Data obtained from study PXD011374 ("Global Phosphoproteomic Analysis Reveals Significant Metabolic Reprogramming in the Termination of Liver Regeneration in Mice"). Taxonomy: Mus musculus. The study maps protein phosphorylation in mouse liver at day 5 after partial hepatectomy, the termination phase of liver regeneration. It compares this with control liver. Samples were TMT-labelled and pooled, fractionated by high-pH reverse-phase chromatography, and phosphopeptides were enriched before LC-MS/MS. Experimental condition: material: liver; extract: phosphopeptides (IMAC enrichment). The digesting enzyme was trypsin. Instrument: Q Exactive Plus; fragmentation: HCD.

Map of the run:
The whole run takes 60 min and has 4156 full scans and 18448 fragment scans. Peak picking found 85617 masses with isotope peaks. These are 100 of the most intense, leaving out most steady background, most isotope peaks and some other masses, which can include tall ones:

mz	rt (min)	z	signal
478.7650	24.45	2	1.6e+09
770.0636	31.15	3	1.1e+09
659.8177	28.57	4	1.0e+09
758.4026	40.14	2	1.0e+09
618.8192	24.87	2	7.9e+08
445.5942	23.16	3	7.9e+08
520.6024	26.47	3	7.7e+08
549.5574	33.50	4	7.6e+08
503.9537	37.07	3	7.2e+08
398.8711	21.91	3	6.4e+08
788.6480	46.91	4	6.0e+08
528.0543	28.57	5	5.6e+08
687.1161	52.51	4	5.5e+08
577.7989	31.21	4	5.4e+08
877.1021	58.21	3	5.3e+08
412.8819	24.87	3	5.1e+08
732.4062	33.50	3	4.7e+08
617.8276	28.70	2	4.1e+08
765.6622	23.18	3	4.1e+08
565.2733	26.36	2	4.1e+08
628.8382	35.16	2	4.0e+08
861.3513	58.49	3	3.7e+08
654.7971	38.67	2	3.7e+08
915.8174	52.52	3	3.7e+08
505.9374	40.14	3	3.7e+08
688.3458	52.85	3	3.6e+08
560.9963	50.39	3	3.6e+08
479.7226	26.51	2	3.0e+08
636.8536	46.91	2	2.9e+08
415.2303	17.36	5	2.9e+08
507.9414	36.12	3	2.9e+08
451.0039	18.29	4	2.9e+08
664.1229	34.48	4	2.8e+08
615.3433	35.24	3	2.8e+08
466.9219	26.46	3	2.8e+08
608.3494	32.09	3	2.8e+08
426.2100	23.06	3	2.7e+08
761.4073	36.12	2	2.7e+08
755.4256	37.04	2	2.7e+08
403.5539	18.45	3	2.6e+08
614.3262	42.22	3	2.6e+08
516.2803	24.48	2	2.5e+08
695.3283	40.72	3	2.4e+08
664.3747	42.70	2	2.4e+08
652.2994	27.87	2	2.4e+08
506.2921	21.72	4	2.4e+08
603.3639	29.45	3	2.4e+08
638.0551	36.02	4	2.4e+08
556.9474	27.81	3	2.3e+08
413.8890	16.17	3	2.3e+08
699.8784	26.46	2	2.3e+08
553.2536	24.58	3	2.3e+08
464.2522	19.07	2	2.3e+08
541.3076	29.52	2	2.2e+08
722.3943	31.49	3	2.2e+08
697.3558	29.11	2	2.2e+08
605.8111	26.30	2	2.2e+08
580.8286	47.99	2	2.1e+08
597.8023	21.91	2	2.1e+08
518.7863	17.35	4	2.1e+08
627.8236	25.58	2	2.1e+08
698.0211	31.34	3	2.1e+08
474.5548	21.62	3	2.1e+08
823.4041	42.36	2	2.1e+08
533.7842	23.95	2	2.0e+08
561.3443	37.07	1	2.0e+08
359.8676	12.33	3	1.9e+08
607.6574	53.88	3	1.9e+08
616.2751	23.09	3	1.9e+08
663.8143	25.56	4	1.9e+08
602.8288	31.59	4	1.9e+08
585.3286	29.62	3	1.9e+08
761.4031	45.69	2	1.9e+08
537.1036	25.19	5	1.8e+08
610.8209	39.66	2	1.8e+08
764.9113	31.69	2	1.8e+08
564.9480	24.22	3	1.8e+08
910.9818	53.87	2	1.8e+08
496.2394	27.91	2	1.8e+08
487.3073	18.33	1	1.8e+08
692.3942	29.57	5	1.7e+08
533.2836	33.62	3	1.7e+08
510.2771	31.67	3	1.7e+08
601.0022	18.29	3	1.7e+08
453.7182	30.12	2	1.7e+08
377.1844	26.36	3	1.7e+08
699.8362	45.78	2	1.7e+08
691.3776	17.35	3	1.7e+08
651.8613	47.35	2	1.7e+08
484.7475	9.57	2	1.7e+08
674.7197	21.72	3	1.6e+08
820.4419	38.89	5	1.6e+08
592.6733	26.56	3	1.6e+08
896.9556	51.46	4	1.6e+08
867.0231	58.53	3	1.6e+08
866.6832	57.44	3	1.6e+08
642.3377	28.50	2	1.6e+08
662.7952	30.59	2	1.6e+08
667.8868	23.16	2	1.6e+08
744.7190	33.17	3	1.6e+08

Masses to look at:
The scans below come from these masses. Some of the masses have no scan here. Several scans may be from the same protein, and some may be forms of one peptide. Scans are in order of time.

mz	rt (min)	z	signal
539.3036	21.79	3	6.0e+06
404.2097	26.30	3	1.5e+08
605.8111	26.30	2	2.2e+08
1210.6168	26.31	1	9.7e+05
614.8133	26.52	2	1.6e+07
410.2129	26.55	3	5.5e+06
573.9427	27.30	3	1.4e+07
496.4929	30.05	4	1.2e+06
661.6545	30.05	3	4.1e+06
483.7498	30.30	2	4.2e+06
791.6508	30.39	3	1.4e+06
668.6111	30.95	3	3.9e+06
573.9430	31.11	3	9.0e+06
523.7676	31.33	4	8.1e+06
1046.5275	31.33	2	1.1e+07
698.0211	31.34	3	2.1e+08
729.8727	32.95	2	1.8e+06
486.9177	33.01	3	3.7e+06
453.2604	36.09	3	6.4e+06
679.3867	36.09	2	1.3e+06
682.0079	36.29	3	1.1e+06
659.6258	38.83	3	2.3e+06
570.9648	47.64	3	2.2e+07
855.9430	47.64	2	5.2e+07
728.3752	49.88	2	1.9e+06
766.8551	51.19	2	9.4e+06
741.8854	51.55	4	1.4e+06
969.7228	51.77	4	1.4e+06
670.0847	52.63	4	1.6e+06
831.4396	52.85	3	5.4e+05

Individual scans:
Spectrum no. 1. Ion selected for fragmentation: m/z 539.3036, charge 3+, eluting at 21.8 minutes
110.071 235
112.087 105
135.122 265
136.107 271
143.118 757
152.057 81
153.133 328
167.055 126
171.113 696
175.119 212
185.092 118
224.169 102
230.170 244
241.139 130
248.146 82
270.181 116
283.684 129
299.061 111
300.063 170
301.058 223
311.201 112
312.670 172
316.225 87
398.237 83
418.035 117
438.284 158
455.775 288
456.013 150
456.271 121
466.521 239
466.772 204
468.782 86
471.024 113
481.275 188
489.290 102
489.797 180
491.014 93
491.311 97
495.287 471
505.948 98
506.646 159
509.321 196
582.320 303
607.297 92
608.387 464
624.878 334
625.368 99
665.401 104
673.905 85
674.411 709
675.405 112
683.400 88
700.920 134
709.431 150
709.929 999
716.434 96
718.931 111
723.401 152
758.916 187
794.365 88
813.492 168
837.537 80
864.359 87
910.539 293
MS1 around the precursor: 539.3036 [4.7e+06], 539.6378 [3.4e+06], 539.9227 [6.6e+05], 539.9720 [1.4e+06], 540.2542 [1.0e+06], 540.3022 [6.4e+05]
Best match: unassigned

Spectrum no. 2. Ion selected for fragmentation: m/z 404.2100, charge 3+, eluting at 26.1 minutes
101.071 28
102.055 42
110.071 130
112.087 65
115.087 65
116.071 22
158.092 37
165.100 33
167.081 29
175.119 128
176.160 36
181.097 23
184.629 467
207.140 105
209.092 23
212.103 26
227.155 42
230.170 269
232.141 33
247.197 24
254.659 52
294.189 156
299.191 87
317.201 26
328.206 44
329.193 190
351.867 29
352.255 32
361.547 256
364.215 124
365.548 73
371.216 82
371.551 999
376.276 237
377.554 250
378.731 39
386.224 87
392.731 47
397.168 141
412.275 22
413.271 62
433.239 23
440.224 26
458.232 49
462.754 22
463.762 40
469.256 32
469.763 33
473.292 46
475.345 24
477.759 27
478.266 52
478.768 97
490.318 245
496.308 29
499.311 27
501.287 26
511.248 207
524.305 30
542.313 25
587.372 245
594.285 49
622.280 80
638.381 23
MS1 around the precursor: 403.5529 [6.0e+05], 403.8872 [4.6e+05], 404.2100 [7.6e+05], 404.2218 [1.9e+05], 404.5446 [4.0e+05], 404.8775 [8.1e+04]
Best match: (tmt)-SS(ph)LREPGR
Estimated confidence: very likely, 85%
Other contenders: (tmt)-S(ph)SLREPGR - long shot, 15%
Annotated peaks (first sequence):
175.119	y1
232.141	y2
329.193	y3
165.100	y3²⁺
458.232	y4
364.215	y6²⁺
317.201	b1
158.092	y1-NH3
440.224	y4-H2O
386.224	b2-H3PO4
499.311	b3-H3PO4
328.206	b4-H3PO4²⁺
392.731	b5-H3PO4²⁺
469.763	b7-H3PO4²⁺
371.551	precursor-H3PO4³⁺
102.055	imm E
112.087	imm R-NH3
230.170	cleaved tag

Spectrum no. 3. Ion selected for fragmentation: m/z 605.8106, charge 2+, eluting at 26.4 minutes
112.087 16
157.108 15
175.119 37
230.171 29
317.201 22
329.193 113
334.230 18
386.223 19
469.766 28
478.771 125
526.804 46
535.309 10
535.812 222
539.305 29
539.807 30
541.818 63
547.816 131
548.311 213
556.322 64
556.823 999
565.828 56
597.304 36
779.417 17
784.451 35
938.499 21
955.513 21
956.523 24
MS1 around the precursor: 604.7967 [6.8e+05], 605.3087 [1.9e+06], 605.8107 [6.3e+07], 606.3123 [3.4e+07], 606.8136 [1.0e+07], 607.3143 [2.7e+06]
The same neutral mass as scan 2, at another charge and at about the same time. Shared peaks include that scan's b1, y1 and y3.
Best match: (tmt)-SS(ph)LREPGR
Estimated confidence: very likely, 95%
Annotated peaks:
175.119	y1
329.193	y3
317.201	b1
157.108	y1-H2O
386.223	b2-H3PO4
784.451	b5-H3PO4
469.766	b7-H3PO4²⁺
556.823	precursor-H3PO4²⁺
597.304	precursor-NH3²⁺
112.087	imm R-NH3
230.171	cleaved tag

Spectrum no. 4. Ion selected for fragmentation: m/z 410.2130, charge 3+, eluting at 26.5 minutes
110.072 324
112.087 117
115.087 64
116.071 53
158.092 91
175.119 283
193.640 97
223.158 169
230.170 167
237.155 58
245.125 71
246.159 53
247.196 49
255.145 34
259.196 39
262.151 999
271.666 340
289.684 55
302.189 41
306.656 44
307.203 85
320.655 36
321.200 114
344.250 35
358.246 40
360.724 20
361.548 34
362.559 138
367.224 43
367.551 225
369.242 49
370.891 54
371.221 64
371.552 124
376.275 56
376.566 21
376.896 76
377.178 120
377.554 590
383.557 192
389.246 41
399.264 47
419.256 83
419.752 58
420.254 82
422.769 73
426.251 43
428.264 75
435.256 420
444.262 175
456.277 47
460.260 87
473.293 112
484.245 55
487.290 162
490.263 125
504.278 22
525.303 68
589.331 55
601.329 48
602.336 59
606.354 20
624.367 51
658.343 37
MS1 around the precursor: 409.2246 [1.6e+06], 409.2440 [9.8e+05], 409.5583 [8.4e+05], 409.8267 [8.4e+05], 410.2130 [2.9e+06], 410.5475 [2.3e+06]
Best match: (tmt)-RSS(ph)VLDSR
Estimated confidence: very likely, 95%
Other contenders: (tmt)-RS(ph)SVLDSR - long shot, 5%
Annotated peaks (first sequence):
175.119	y1
262.151	y2
377.178	y3
490.263	y4
589.331	y5
193.640	b1²⁺
237.155	b2²⁺
320.655	b3²⁺
484.245	b6²⁺
158.092	y1-NH3
245.125	y2-NH3
456.277	b2-NH3
271.666	b3-H3PO4²⁺
321.200	b4-H3PO4²⁺
435.256	b6-H3PO4²⁺
377.554	precursor-H3PO4³⁺
112.087	imm R-NH3
230.170	cleaved tag

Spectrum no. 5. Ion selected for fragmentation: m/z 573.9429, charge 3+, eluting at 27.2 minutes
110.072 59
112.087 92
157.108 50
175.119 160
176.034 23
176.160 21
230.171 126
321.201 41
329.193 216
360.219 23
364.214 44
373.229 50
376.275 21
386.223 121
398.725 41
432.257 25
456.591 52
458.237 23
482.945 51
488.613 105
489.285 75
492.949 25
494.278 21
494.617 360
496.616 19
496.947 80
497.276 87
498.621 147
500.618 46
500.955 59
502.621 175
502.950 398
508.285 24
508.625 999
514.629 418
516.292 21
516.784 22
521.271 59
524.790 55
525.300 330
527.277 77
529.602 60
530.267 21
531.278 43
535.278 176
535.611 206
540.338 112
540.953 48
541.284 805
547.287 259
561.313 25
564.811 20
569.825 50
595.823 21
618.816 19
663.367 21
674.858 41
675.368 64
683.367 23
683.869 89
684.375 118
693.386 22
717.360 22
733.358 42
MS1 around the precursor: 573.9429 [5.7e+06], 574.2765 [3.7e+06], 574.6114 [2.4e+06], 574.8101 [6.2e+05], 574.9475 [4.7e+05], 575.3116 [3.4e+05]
Relative to scan 2, the neutral mass is about 509.20 Da heavier. The peaks in common include scan 2's y1, y3, y4 and y6²⁺.
Best match: (tmt)-SS(ph)VRSS(ph)LREPGR
Estimated confidence: toss-up, 55%
Other contenders: (tmt)-S(ph)SVRSS(ph)LREPGR - long shot, 20%; (tmt)-SS(ph)VRS(ph)SLREPGR - long shot, 15%; (tmt)-S(ph)SVRS(ph)SLREPGR - long shot, 5%
Annotated peaks (first sequence):
175.119	y1
329.193	y3
458.237	y4
364.214	y6²⁺
618.816	y10²⁺
157.108	y1-H2O
398.725	y7-H3PO4²⁺
569.825	y10-H3PO4²⁺
386.223	b2-H3PO4
321.201	b4-H3PO4²⁺
541.284	precursor-H3PO4³⁺
112.087	imm R-NH3
230.171	cleaved tag

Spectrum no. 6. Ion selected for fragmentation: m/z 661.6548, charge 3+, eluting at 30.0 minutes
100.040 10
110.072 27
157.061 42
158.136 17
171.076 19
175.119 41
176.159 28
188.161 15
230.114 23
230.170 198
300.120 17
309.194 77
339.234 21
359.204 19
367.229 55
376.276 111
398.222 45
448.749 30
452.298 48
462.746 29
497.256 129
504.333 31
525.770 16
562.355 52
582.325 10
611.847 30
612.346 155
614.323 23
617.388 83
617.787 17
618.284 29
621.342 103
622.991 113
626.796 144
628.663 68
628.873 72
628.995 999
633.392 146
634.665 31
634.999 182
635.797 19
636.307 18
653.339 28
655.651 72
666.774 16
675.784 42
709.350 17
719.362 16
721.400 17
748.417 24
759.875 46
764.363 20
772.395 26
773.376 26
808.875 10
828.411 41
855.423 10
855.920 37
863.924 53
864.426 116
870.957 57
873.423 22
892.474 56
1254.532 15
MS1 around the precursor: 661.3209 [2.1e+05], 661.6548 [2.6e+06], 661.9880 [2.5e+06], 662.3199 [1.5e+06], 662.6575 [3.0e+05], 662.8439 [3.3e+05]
Best match: (tmt)-HTGGGRES(ph)GSDAWK(tmt)
Estimated confidence: near certain, 99%
Annotated peaks:
376.276	y1
562.355	y2
633.392	y3
748.417	y4
892.474	y6
808.875	y13²⁺
367.229	b1
582.325	b4
398.222	b6²⁺
462.746	b7²⁺
675.784	b11²⁺
709.350	y12-H3PO4²⁺
759.875	y13-H3PO4²⁺
497.256	b8-H3PO4²⁺
525.770	b9-H3PO4²⁺
626.796	b11-H3PO4²⁺
666.774	b11-H2O²⁺
339.234	a1
628.995	precursor-H3PO4³⁺
655.651	precursor-H2O³⁺
110.072	imm H
230.170	cleaved tag

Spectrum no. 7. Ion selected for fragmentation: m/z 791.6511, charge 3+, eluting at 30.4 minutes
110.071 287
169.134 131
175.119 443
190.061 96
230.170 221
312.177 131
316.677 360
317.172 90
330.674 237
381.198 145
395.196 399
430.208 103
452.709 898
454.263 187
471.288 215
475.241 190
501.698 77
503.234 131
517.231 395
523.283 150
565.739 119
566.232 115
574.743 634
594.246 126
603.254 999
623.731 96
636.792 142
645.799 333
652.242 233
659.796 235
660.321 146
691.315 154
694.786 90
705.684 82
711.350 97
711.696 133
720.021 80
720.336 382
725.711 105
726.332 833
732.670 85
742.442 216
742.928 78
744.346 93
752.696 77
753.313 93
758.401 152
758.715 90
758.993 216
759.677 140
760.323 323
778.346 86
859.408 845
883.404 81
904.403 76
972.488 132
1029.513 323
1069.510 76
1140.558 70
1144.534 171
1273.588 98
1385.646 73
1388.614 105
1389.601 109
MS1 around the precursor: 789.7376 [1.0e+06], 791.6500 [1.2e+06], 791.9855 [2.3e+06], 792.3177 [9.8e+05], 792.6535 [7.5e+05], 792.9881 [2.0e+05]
Best match: (tmt)-SHS(ph)HEDEDGIVS(ph)SEYHR
Estimated confidence: likely, 80%
Other contenders: (tmt)-S(ph)HSHEDEDGIVS(ph)SEYHR - long shot, 15%
Annotated peaks (first sequence):
175.119	y1
312.177	y2
475.241	y3
691.315	y5
454.263	b2
501.698	b6²⁺
623.731	b8²⁺
652.242	b9²⁺
859.408	y7-H3PO4
430.208	y7-H3PO4²⁺
972.488	y8-H3PO4
1029.513	y9-H3PO4
1144.534	y10-H3PO4
1273.588	y11-H3PO4
1388.614	y12-H3PO4
523.283	b3-H3PO4
603.254	b3-H2O
330.674	b4-H3PO4²⁺
395.196	b5-H3PO4²⁺
904.403	b6-H3PO4
452.709	b6-H3PO4²⁺
517.231	b7-H3PO4²⁺
574.743	b8-H3PO4²⁺
659.796	b10-H3PO4²⁺
758.993	precursor-H3PO4³⁺
110.071	imm H
230.170	cleaved tag

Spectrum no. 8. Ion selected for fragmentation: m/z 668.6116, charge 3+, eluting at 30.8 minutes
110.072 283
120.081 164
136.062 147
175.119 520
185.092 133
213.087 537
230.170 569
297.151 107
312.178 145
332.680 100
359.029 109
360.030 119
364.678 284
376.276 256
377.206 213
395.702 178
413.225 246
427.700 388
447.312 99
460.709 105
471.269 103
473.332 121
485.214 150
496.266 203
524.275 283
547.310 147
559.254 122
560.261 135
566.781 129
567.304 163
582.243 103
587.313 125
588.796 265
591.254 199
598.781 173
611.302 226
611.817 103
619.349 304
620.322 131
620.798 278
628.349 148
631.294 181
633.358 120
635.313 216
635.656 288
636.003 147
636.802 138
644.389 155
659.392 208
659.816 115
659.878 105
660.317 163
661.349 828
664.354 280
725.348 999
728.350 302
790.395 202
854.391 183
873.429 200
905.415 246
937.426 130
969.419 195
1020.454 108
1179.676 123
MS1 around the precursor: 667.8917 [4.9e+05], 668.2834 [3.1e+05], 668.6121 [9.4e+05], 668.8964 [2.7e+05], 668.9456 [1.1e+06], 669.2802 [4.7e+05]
Best match: no peptide assigned

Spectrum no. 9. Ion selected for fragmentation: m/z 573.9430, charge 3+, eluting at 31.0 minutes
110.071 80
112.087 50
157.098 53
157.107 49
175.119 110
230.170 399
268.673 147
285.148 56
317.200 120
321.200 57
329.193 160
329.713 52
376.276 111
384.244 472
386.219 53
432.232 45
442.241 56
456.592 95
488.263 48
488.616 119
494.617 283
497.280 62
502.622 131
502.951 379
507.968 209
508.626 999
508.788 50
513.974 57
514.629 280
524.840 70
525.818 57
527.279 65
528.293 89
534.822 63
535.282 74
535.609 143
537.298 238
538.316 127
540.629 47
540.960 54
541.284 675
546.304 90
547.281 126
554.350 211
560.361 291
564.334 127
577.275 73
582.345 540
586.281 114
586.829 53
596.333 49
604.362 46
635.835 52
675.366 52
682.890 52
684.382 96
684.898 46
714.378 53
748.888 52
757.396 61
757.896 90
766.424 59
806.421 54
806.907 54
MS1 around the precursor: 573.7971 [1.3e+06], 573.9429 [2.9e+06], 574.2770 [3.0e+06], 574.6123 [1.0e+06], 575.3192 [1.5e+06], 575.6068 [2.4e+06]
Best match: (tmt)-SS(ph)VRSS(ph)LREPGR
Estimated confidence: toss-up, 40%
Other contenders: (tmt)-SS(ph)VRS(ph)SLREPGR - toss-up, 40%
Annotated peaks (first sequence):
175.119	y1
329.193	y3
317.200	b1
157.107	y1-H2O
596.333	y5-H2O
442.241	y8-H3PO4²⁺
386.219	b2-H3PO4
321.200	b4-H3PO4²⁺
541.284	precursor-H3PO4³⁺
112.087	imm R-NH3
230.170	cleaved tag

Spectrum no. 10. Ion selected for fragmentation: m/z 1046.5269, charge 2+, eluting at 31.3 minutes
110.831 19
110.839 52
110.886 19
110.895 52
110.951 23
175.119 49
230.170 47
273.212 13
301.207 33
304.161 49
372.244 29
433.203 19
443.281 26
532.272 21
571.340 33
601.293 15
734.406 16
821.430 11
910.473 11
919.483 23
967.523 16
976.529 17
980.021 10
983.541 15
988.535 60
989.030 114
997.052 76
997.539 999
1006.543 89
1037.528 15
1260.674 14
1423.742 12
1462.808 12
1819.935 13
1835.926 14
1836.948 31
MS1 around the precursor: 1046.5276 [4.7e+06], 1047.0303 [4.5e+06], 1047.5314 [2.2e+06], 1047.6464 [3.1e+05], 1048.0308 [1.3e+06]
Best match: (tmt)-AAAQYSSQK(tmt)S(ph)VEER
Estimated confidence: very likely, 85%
Other contenders: (tmt)-AAAQYSS(ph)QK(tmt)SVEER - long shot, 10%
Annotated peaks (first sequence):
175.119	y1
304.161	y2
433.203	y3
532.272	y4
301.207	b1
372.244	b2
443.281	b3
571.340	b4
734.406	b5
821.430	b6
601.293	y5-H3PO4
1260.674	y9-H3PO4
1423.742	y10-H3PO4
1462.808	b10-H3PO4
910.473	b13-H3PO4²⁺
273.212	a1
997.539	precursor-H3PO4²⁺
1037.528	precursor-H2O²⁺
230.170	cleaved tag

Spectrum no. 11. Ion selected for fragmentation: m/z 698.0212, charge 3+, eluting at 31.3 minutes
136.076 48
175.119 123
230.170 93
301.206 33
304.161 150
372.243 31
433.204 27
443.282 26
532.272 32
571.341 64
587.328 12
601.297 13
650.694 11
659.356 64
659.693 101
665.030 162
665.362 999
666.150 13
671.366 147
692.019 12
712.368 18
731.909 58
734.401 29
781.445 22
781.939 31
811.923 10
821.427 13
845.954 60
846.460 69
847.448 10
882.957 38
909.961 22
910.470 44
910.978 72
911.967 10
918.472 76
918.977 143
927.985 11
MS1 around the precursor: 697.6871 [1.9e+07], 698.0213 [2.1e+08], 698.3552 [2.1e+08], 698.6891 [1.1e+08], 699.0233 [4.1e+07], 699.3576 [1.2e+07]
The same neutral mass as scan 10, in a different charge state and at about the same time. Recurring here: scan 10's b3, b4, b5, b6, y1, y2, y3 and y4.
Best match: (tmt)-AAAQYSSQK(tmt)S(ph)VEER
Estimated confidence: likely, 80%
Other contenders: (tmt)-AAAQYSS(ph)QK(tmt)SVEER - long shot, 20%
Annotated peaks (first sequence):
175.119	y1
304.161	y2
433.204	y3
532.272	y4
301.206	b1
372.243	b2
443.282	b3
571.341	b4
734.401	b5
821.427	b6
601.297	y5-H3PO4
587.328	y8-H3PO4²⁺
712.368	y10-H3PO4²⁺
811.923	y12-H3PO4²⁺
847.448	y13-H3PO4²⁺
731.909	b10-H3PO4²⁺
781.445	b11-H3PO4²⁺
845.954	b12-H3PO4²⁺
910.470	b13-H3PO4²⁺
665.362	precursor-H3PO4³⁺
692.019	precursor-H2O³⁺
136.076	imm Y
230.170	cleaved tag
846.460	b12-H3PO4²⁺ iso1
910.978	b13-H3PO4²⁺ iso1

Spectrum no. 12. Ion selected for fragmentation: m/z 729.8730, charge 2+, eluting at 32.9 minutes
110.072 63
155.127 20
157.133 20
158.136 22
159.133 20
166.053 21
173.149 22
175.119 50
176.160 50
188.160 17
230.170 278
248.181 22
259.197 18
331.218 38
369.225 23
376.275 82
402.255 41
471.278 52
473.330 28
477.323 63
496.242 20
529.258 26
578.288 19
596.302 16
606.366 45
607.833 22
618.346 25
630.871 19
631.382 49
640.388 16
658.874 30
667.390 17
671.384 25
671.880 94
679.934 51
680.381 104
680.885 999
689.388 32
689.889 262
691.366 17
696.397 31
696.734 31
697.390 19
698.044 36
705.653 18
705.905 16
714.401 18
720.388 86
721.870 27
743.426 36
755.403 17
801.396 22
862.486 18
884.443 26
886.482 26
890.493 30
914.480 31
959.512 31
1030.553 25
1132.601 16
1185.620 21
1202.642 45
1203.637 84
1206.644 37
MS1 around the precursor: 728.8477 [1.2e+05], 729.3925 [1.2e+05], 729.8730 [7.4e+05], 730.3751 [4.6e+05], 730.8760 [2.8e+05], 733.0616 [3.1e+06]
Best match: (tmt)-TAS(ph)FHETK(tmt)
Estimated confidence: near certain, 99%
Annotated peaks:
376.275	y1
477.323	y2
606.366	y3
743.426	y4
890.493	y5
331.218	b1
402.255	b2
959.512	y6-H3PO4
1030.553	y7-H3PO4
471.278	b3-H3PO4
618.346	b4-H3PO4
755.403	b5-H3PO4
884.443	b6-H3PO4
680.885	precursor-H3PO4²⁺
110.072	imm H
230.170	cleaved tag

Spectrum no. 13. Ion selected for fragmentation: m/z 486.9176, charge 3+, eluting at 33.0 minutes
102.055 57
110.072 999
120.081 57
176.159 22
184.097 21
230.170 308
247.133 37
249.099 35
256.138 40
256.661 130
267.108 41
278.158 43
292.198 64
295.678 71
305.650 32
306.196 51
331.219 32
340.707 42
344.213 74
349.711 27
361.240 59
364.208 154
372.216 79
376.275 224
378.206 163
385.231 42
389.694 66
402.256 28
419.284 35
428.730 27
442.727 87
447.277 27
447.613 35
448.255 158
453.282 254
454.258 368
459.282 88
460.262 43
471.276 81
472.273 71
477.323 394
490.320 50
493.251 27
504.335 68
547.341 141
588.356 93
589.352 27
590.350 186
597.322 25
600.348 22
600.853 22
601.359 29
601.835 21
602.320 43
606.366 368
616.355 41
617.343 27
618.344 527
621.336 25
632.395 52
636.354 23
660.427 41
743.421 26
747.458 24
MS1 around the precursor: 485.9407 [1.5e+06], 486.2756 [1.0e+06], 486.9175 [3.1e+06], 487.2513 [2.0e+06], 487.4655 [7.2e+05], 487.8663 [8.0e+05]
The same neutral mass as scan 12, at another charge and at about the same time. Recurring here: scan 12's b1, b2, y1, y2, y3 and y4.
Best match: (tmt)-TAS(ph)FHETK(tmt)
Estimated confidence: near certain, 99%
Annotated peaks:
376.275	y1
477.323	y2
606.366	y3
743.421	y4
372.216	y4²⁺
331.219	b1
402.256	b2
588.356	y3-H2O
471.276	b3-H3PO4
618.344	b4-H3PO4
378.206	b5-H3PO4²⁺
442.727	b6-H3PO4²⁺
493.251	b7-H3PO4²⁺
454.258	precursor-H3PO4³⁺
249.099	HE-H2O internal
267.108	HE internal
102.055	imm E
110.072	imm H
120.081	imm F
230.170	cleaved tag

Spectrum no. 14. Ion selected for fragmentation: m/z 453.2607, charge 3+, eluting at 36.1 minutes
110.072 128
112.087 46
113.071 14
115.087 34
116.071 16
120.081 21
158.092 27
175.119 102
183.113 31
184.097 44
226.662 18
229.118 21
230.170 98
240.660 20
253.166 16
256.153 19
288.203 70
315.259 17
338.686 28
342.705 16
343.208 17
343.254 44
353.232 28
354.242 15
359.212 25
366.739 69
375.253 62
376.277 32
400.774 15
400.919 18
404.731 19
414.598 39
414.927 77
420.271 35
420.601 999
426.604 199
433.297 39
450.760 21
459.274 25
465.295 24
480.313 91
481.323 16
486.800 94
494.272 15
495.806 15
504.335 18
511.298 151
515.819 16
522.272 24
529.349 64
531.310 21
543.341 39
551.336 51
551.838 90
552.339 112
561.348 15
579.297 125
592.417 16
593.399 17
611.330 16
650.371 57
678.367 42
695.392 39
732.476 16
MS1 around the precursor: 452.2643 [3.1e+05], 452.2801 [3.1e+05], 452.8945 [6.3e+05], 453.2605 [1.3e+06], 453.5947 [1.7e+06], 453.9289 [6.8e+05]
Best match: (tmt)-IHLRPGS(ph)LR
Estimated confidence: near certain, 99%
Annotated peaks:
175.119	y1
288.203	y2
343.254	b1
480.313	b2
240.660	b2²⁺
593.399	b3
375.253	b4²⁺
158.092	y1-NH3
511.298	y5-H3PO4
256.153	y5-H3PO4²⁺
459.274	y8-H3PO4²⁺
732.476	b4-NH3
366.739	b4-NH3²⁺
486.800	b7-H3PO4²⁺
543.341	b8-H3PO4²⁺
315.259	a1
420.601	precursor-H3PO4³⁺
110.072	imm H
112.087	imm R-NH3
230.170	cleaved tag

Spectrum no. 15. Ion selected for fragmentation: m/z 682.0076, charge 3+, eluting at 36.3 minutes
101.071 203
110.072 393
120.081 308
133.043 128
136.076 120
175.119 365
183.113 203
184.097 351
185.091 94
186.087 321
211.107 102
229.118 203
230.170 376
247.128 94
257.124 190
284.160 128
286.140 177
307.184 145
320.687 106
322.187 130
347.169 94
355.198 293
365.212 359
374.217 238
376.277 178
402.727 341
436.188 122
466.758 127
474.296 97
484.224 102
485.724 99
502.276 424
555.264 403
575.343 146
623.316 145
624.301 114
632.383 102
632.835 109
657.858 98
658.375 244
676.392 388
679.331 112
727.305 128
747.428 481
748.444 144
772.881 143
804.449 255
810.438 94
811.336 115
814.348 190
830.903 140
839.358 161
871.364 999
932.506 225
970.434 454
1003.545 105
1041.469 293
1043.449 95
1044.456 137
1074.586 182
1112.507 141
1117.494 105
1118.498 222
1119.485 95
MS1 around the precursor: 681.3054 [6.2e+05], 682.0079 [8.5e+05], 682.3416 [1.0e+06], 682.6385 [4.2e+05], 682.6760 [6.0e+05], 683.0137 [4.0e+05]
Best match: (tmt)-MLTTAGQAAVGSGDAHGDR
Estimated confidence: near certain, 99%
Annotated peaks:
175.119	y1
347.169	y3
484.224	y4
555.264	y5
727.305	y7
814.348	y8
871.364	y9
436.188	y9²⁺
970.434	y10
485.724	y10²⁺
1041.469	y11
1112.507	y12
474.296	b2
575.343	b3
676.392	b4
747.428	b5
804.449	b6
932.506	b7
1003.545	b8
1074.586	b9
658.375	b4-H2O
186.087	GQ internal
257.124	AGQ internal
101.071	imm Q
110.072	imm H
230.170	cleaved tag

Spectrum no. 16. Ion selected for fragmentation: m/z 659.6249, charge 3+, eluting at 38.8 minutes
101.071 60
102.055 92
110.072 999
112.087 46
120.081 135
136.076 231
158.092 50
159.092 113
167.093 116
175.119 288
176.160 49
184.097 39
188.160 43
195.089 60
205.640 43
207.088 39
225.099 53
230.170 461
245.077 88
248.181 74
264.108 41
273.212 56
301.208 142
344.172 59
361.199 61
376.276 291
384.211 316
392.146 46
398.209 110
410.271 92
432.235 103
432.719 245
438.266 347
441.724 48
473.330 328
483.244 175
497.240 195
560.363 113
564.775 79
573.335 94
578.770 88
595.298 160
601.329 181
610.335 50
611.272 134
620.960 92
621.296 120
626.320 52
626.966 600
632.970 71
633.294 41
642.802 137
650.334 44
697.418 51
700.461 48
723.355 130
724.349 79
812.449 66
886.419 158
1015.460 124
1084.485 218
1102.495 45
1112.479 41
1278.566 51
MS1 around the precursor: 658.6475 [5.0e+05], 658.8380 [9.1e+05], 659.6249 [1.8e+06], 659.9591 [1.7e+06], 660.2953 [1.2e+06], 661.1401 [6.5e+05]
Best match: (tmt)-AHYGHS(ph)EYQYAWR
Estimated confidence: near certain, 99%
Annotated peaks:
175.119	y1
361.199	y2
432.235	y3
595.298	y4
723.355	y5
886.419	y6
1015.460	y7
301.208	b1
438.266	b2
601.329	b3
398.209	b5²⁺
158.092	y1-NH3
344.172	y2-NH3
1084.485	y8-H3PO4
611.272	y9-H3PO4²⁺
1278.566	y10-H3PO4
432.719	b6-H3PO4²⁺
497.240	b7-H3PO4²⁺
578.770	b8-H3PO4²⁺
642.802	b9-H3PO4²⁺
273.212	a1
410.271	a2
573.335	a3
626.966	precursor-H3PO4³⁺
167.093	GH-CO internal
195.089	GH internal
101.071	imm Q
102.055	imm E
110.072	imm H
112.087	imm R-NH3
136.076	imm Y
159.092	imm W
230.170	cleaved tag

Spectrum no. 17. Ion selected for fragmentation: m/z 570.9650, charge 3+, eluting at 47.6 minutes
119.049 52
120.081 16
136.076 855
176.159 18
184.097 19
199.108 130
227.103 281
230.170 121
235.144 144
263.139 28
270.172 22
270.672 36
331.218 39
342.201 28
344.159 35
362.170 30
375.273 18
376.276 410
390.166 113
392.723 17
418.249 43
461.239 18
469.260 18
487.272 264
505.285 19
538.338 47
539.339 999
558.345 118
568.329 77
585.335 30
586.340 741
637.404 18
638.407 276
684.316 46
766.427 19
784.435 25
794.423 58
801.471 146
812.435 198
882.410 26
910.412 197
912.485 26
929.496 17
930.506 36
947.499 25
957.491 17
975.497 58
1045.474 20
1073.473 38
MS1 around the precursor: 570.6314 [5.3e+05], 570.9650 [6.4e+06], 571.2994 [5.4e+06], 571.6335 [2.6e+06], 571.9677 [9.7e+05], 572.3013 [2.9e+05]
Best match: (tmt)-TSS(ph)VPEYVYK(tmt)
Estimated confidence: near certain, 98%
Annotated peaks:
376.276	y1
539.339	y2
270.172	y2²⁺
638.407	y3
801.471	y4
930.506	y5
331.218	b1
418.249	b2
684.316	b4
910.412	b6
1073.473	b7
392.723	y4-NH3²⁺
505.285	y6-H2O²⁺
487.272	b3-H3PO4
586.340	b4-H3PO4
812.435	b6-H3PO4
975.497	b7-H3PO4
1045.474	a7
199.108	PE-CO internal
227.103	PE internal
235.144	YV-CO internal
263.139	YV internal
390.166	PEY internal
136.076	imm Y
230.170	cleaved tag

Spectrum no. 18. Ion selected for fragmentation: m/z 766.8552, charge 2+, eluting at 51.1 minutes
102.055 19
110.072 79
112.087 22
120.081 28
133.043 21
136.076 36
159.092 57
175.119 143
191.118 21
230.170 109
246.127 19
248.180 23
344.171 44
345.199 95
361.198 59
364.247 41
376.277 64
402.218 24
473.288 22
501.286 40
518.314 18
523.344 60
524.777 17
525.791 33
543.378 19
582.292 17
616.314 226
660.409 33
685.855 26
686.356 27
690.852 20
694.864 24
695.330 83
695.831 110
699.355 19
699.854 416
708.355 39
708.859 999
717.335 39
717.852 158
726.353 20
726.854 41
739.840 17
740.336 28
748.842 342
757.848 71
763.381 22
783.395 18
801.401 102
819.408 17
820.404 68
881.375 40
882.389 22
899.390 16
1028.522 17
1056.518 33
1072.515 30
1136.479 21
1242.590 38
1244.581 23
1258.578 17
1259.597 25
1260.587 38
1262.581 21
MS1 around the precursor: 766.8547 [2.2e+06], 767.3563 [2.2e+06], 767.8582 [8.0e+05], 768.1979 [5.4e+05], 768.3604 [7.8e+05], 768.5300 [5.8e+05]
Best match: no reliable match

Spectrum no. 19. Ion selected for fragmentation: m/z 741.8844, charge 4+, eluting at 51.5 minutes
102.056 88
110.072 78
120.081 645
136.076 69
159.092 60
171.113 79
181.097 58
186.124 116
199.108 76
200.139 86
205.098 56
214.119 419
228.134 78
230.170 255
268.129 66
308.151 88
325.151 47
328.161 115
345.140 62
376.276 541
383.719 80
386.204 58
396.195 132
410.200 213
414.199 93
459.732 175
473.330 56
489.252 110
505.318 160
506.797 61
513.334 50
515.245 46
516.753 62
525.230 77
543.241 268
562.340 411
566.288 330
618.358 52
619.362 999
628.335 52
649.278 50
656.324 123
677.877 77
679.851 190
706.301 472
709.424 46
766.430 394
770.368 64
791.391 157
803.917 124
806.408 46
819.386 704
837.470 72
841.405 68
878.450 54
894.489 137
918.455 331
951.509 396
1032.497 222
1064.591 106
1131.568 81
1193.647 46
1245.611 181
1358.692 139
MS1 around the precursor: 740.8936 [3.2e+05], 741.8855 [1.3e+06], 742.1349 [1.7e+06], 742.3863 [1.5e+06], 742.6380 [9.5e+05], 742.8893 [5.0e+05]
Best match: (tmt)-GSDC(cam)GIVNVNIPTSGAEIGGAFGGEK(tmt)
Estimated confidence: near certain, 99%
Annotated peaks:
376.276	y1
505.318	y2
562.340	y3
619.362	y4
766.430	y5
383.719	y5²⁺
837.470	y6
894.489	y7
951.509	y8
1064.591	y9
1193.647	y10
803.917	y15²⁺
489.252	b3
649.278	b4
706.301	b5
819.386	b6
918.455	b7
1032.497	b8
1131.568	b9
1245.611	b10
1358.692	b11
791.391	a6
171.113	GI internal
181.097	PT-H2O internal
186.124	VN-CO internal
199.108	PT internal
200.139	NI-CO internal
205.098	FG internal
214.119	VN internal
228.134	NI internal
328.161	NVN internal
345.140	SGAE internal
414.199	PTSGA internal
543.241	PTSGAE internal
102.056	imm E
120.081	imm F
230.170	cleaved tag

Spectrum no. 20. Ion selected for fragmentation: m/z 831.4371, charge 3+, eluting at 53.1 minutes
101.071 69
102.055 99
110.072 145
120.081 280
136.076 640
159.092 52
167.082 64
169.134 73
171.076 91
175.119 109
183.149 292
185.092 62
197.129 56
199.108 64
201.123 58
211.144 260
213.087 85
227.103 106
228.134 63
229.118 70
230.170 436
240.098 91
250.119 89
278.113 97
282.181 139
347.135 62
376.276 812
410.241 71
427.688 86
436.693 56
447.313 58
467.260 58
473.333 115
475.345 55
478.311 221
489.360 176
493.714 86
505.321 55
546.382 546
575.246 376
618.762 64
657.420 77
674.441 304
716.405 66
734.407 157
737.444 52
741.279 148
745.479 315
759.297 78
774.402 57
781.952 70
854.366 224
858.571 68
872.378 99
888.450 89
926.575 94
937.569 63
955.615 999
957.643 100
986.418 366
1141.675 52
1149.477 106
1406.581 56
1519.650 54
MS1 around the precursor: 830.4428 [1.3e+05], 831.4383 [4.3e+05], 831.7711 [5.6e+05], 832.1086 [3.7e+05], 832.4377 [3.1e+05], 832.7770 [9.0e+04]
Best match: (tmt)-ST(ph)C(cam)TINYSTSLPLAQGIK(tmt)
Estimated confidence: toss-up, 55%
Other contenders: (tmt)-S(ph)TC(cam)TINYSTSLPLAQGIK(tmt) - toss-up, 45%
Annotated peaks (first sequence):
376.276	y1
489.360	y2
546.382	y3
674.441	y4
745.479	y5
955.615	y7
478.311	y7²⁺
759.297	b4
872.378	b5
986.418	b6
1149.477	b7
657.420	y4-NH3
741.279	b4-H2O
774.402	b5-H3PO4
854.366	b5-H2O
888.450	b6-H3PO4
1406.581	b10-H2O
183.149	LP-CO internal
201.123	SL internal
211.144	LP internal
228.134	IN internal
250.119	NY-CO internal
278.113	NY internal
282.181	PLA internal
410.241	PLAQ internal
467.260	PLAQG internal
101.071	imm Q
136.076	imm Y
230.170	cleaved tag

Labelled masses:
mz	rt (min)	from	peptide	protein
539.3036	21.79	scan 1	unassigned	-
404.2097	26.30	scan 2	(tmt)-SS(ph)LREPGR (site uncertain)	Pkp2
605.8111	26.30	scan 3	(tmt)-SS(ph)LREPGR	Pkp2
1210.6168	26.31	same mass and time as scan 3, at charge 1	(tmt)-SS(ph)LREPGR	Pkp2
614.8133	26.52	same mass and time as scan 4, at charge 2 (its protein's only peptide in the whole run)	(tmt)-RSS(ph)VLDSR (site uncertain)	Pikfyve (rests on one peptide)
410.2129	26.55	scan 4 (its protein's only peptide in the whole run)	(tmt)-RSS(ph)VLDSR (site uncertain)	Pikfyve (rests on one peptide)
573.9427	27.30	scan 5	(tmt)-SS(ph)VRSS(ph)LREPGR (site uncertain)	Pkp2
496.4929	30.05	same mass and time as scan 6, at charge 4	(tmt)-HTGGGRES(ph)GSDAWK(tmt)	Aldh7a1
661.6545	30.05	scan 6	(tmt)-HTGGGRES(ph)GSDAWK(tmt)	Aldh7a1
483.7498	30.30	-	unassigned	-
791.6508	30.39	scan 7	(tmt)-SHS(ph)HEDEDGIVS(ph)SEYHR (site uncertain)	Hrc
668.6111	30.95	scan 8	unassigned	-
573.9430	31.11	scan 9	(tmt)-SS(ph)VRSS(ph)LREPGR (site uncertain)	Pkp2
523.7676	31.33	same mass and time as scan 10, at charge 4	(tmt)-AAAQYSSQK(tmt)S(ph)VEER (site uncertain)	Pkp2
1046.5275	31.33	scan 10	(tmt)-AAAQYSSQK(tmt)S(ph)VEER (site uncertain)	Pkp2
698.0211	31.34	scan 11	(tmt)-AAAQYSSQK(tmt)S(ph)VEER (site uncertain)	Pkp2
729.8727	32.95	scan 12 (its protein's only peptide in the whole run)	(tmt)-TAS(ph)FHETK(tmt)	Thsd1 (rests on one peptide)
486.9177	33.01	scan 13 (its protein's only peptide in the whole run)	(tmt)-TAS(ph)FHETK(tmt)	Thsd1 (rests on one peptide)
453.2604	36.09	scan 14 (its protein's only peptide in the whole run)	(tmt)-IHLRPGS(ph)LR	Rnaseh2c (rests on one peptide)
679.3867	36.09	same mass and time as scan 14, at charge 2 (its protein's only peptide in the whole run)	(tmt)-IHLRPGS(ph)LR	Rnaseh2c (rests on one peptide)
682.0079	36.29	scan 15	(tmt)-MLTTAGQAAVGSGDAHGDR	Pkp2
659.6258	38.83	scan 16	(tmt)-AHYGHS(ph)EYQYAWR	Pkp2
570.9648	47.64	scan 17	(tmt)-TSS(ph)VPEYVYK(tmt)	Pkp2
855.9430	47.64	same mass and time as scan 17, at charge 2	(tmt)-TSS(ph)VPEYVYK(tmt)	Pkp2
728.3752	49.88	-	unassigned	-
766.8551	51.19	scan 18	unassigned	-
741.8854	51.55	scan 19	(tmt)-GSDC(cam)GIVNVNIPTSGAEIGGAFGGEK(tmt)	Aldh7a1
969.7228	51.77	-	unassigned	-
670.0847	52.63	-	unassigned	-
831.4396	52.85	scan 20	(tmt)-ST(ph)C(cam)TINYSTSLPLAQGIK(tmt) (site uncertain)	Aldh7a1

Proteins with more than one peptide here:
- Scans 2, 3, 5, 9, 10, 11, 15, 16 and 17: 6 peptides of Plakophilin-2 (Pkp2, Q9CQ73). These scans cover residues 80-89, 126-139, 159-171 and 264-294 of its 795 residues.
- Scans 6, 19 and 20: 3 peptides of Alpha-aminoadipic semialdehyde dehydrogenase (Aldh7a1, Q9DBF1). These scans cover residues 475-514 and 520-537 of its 539 residues.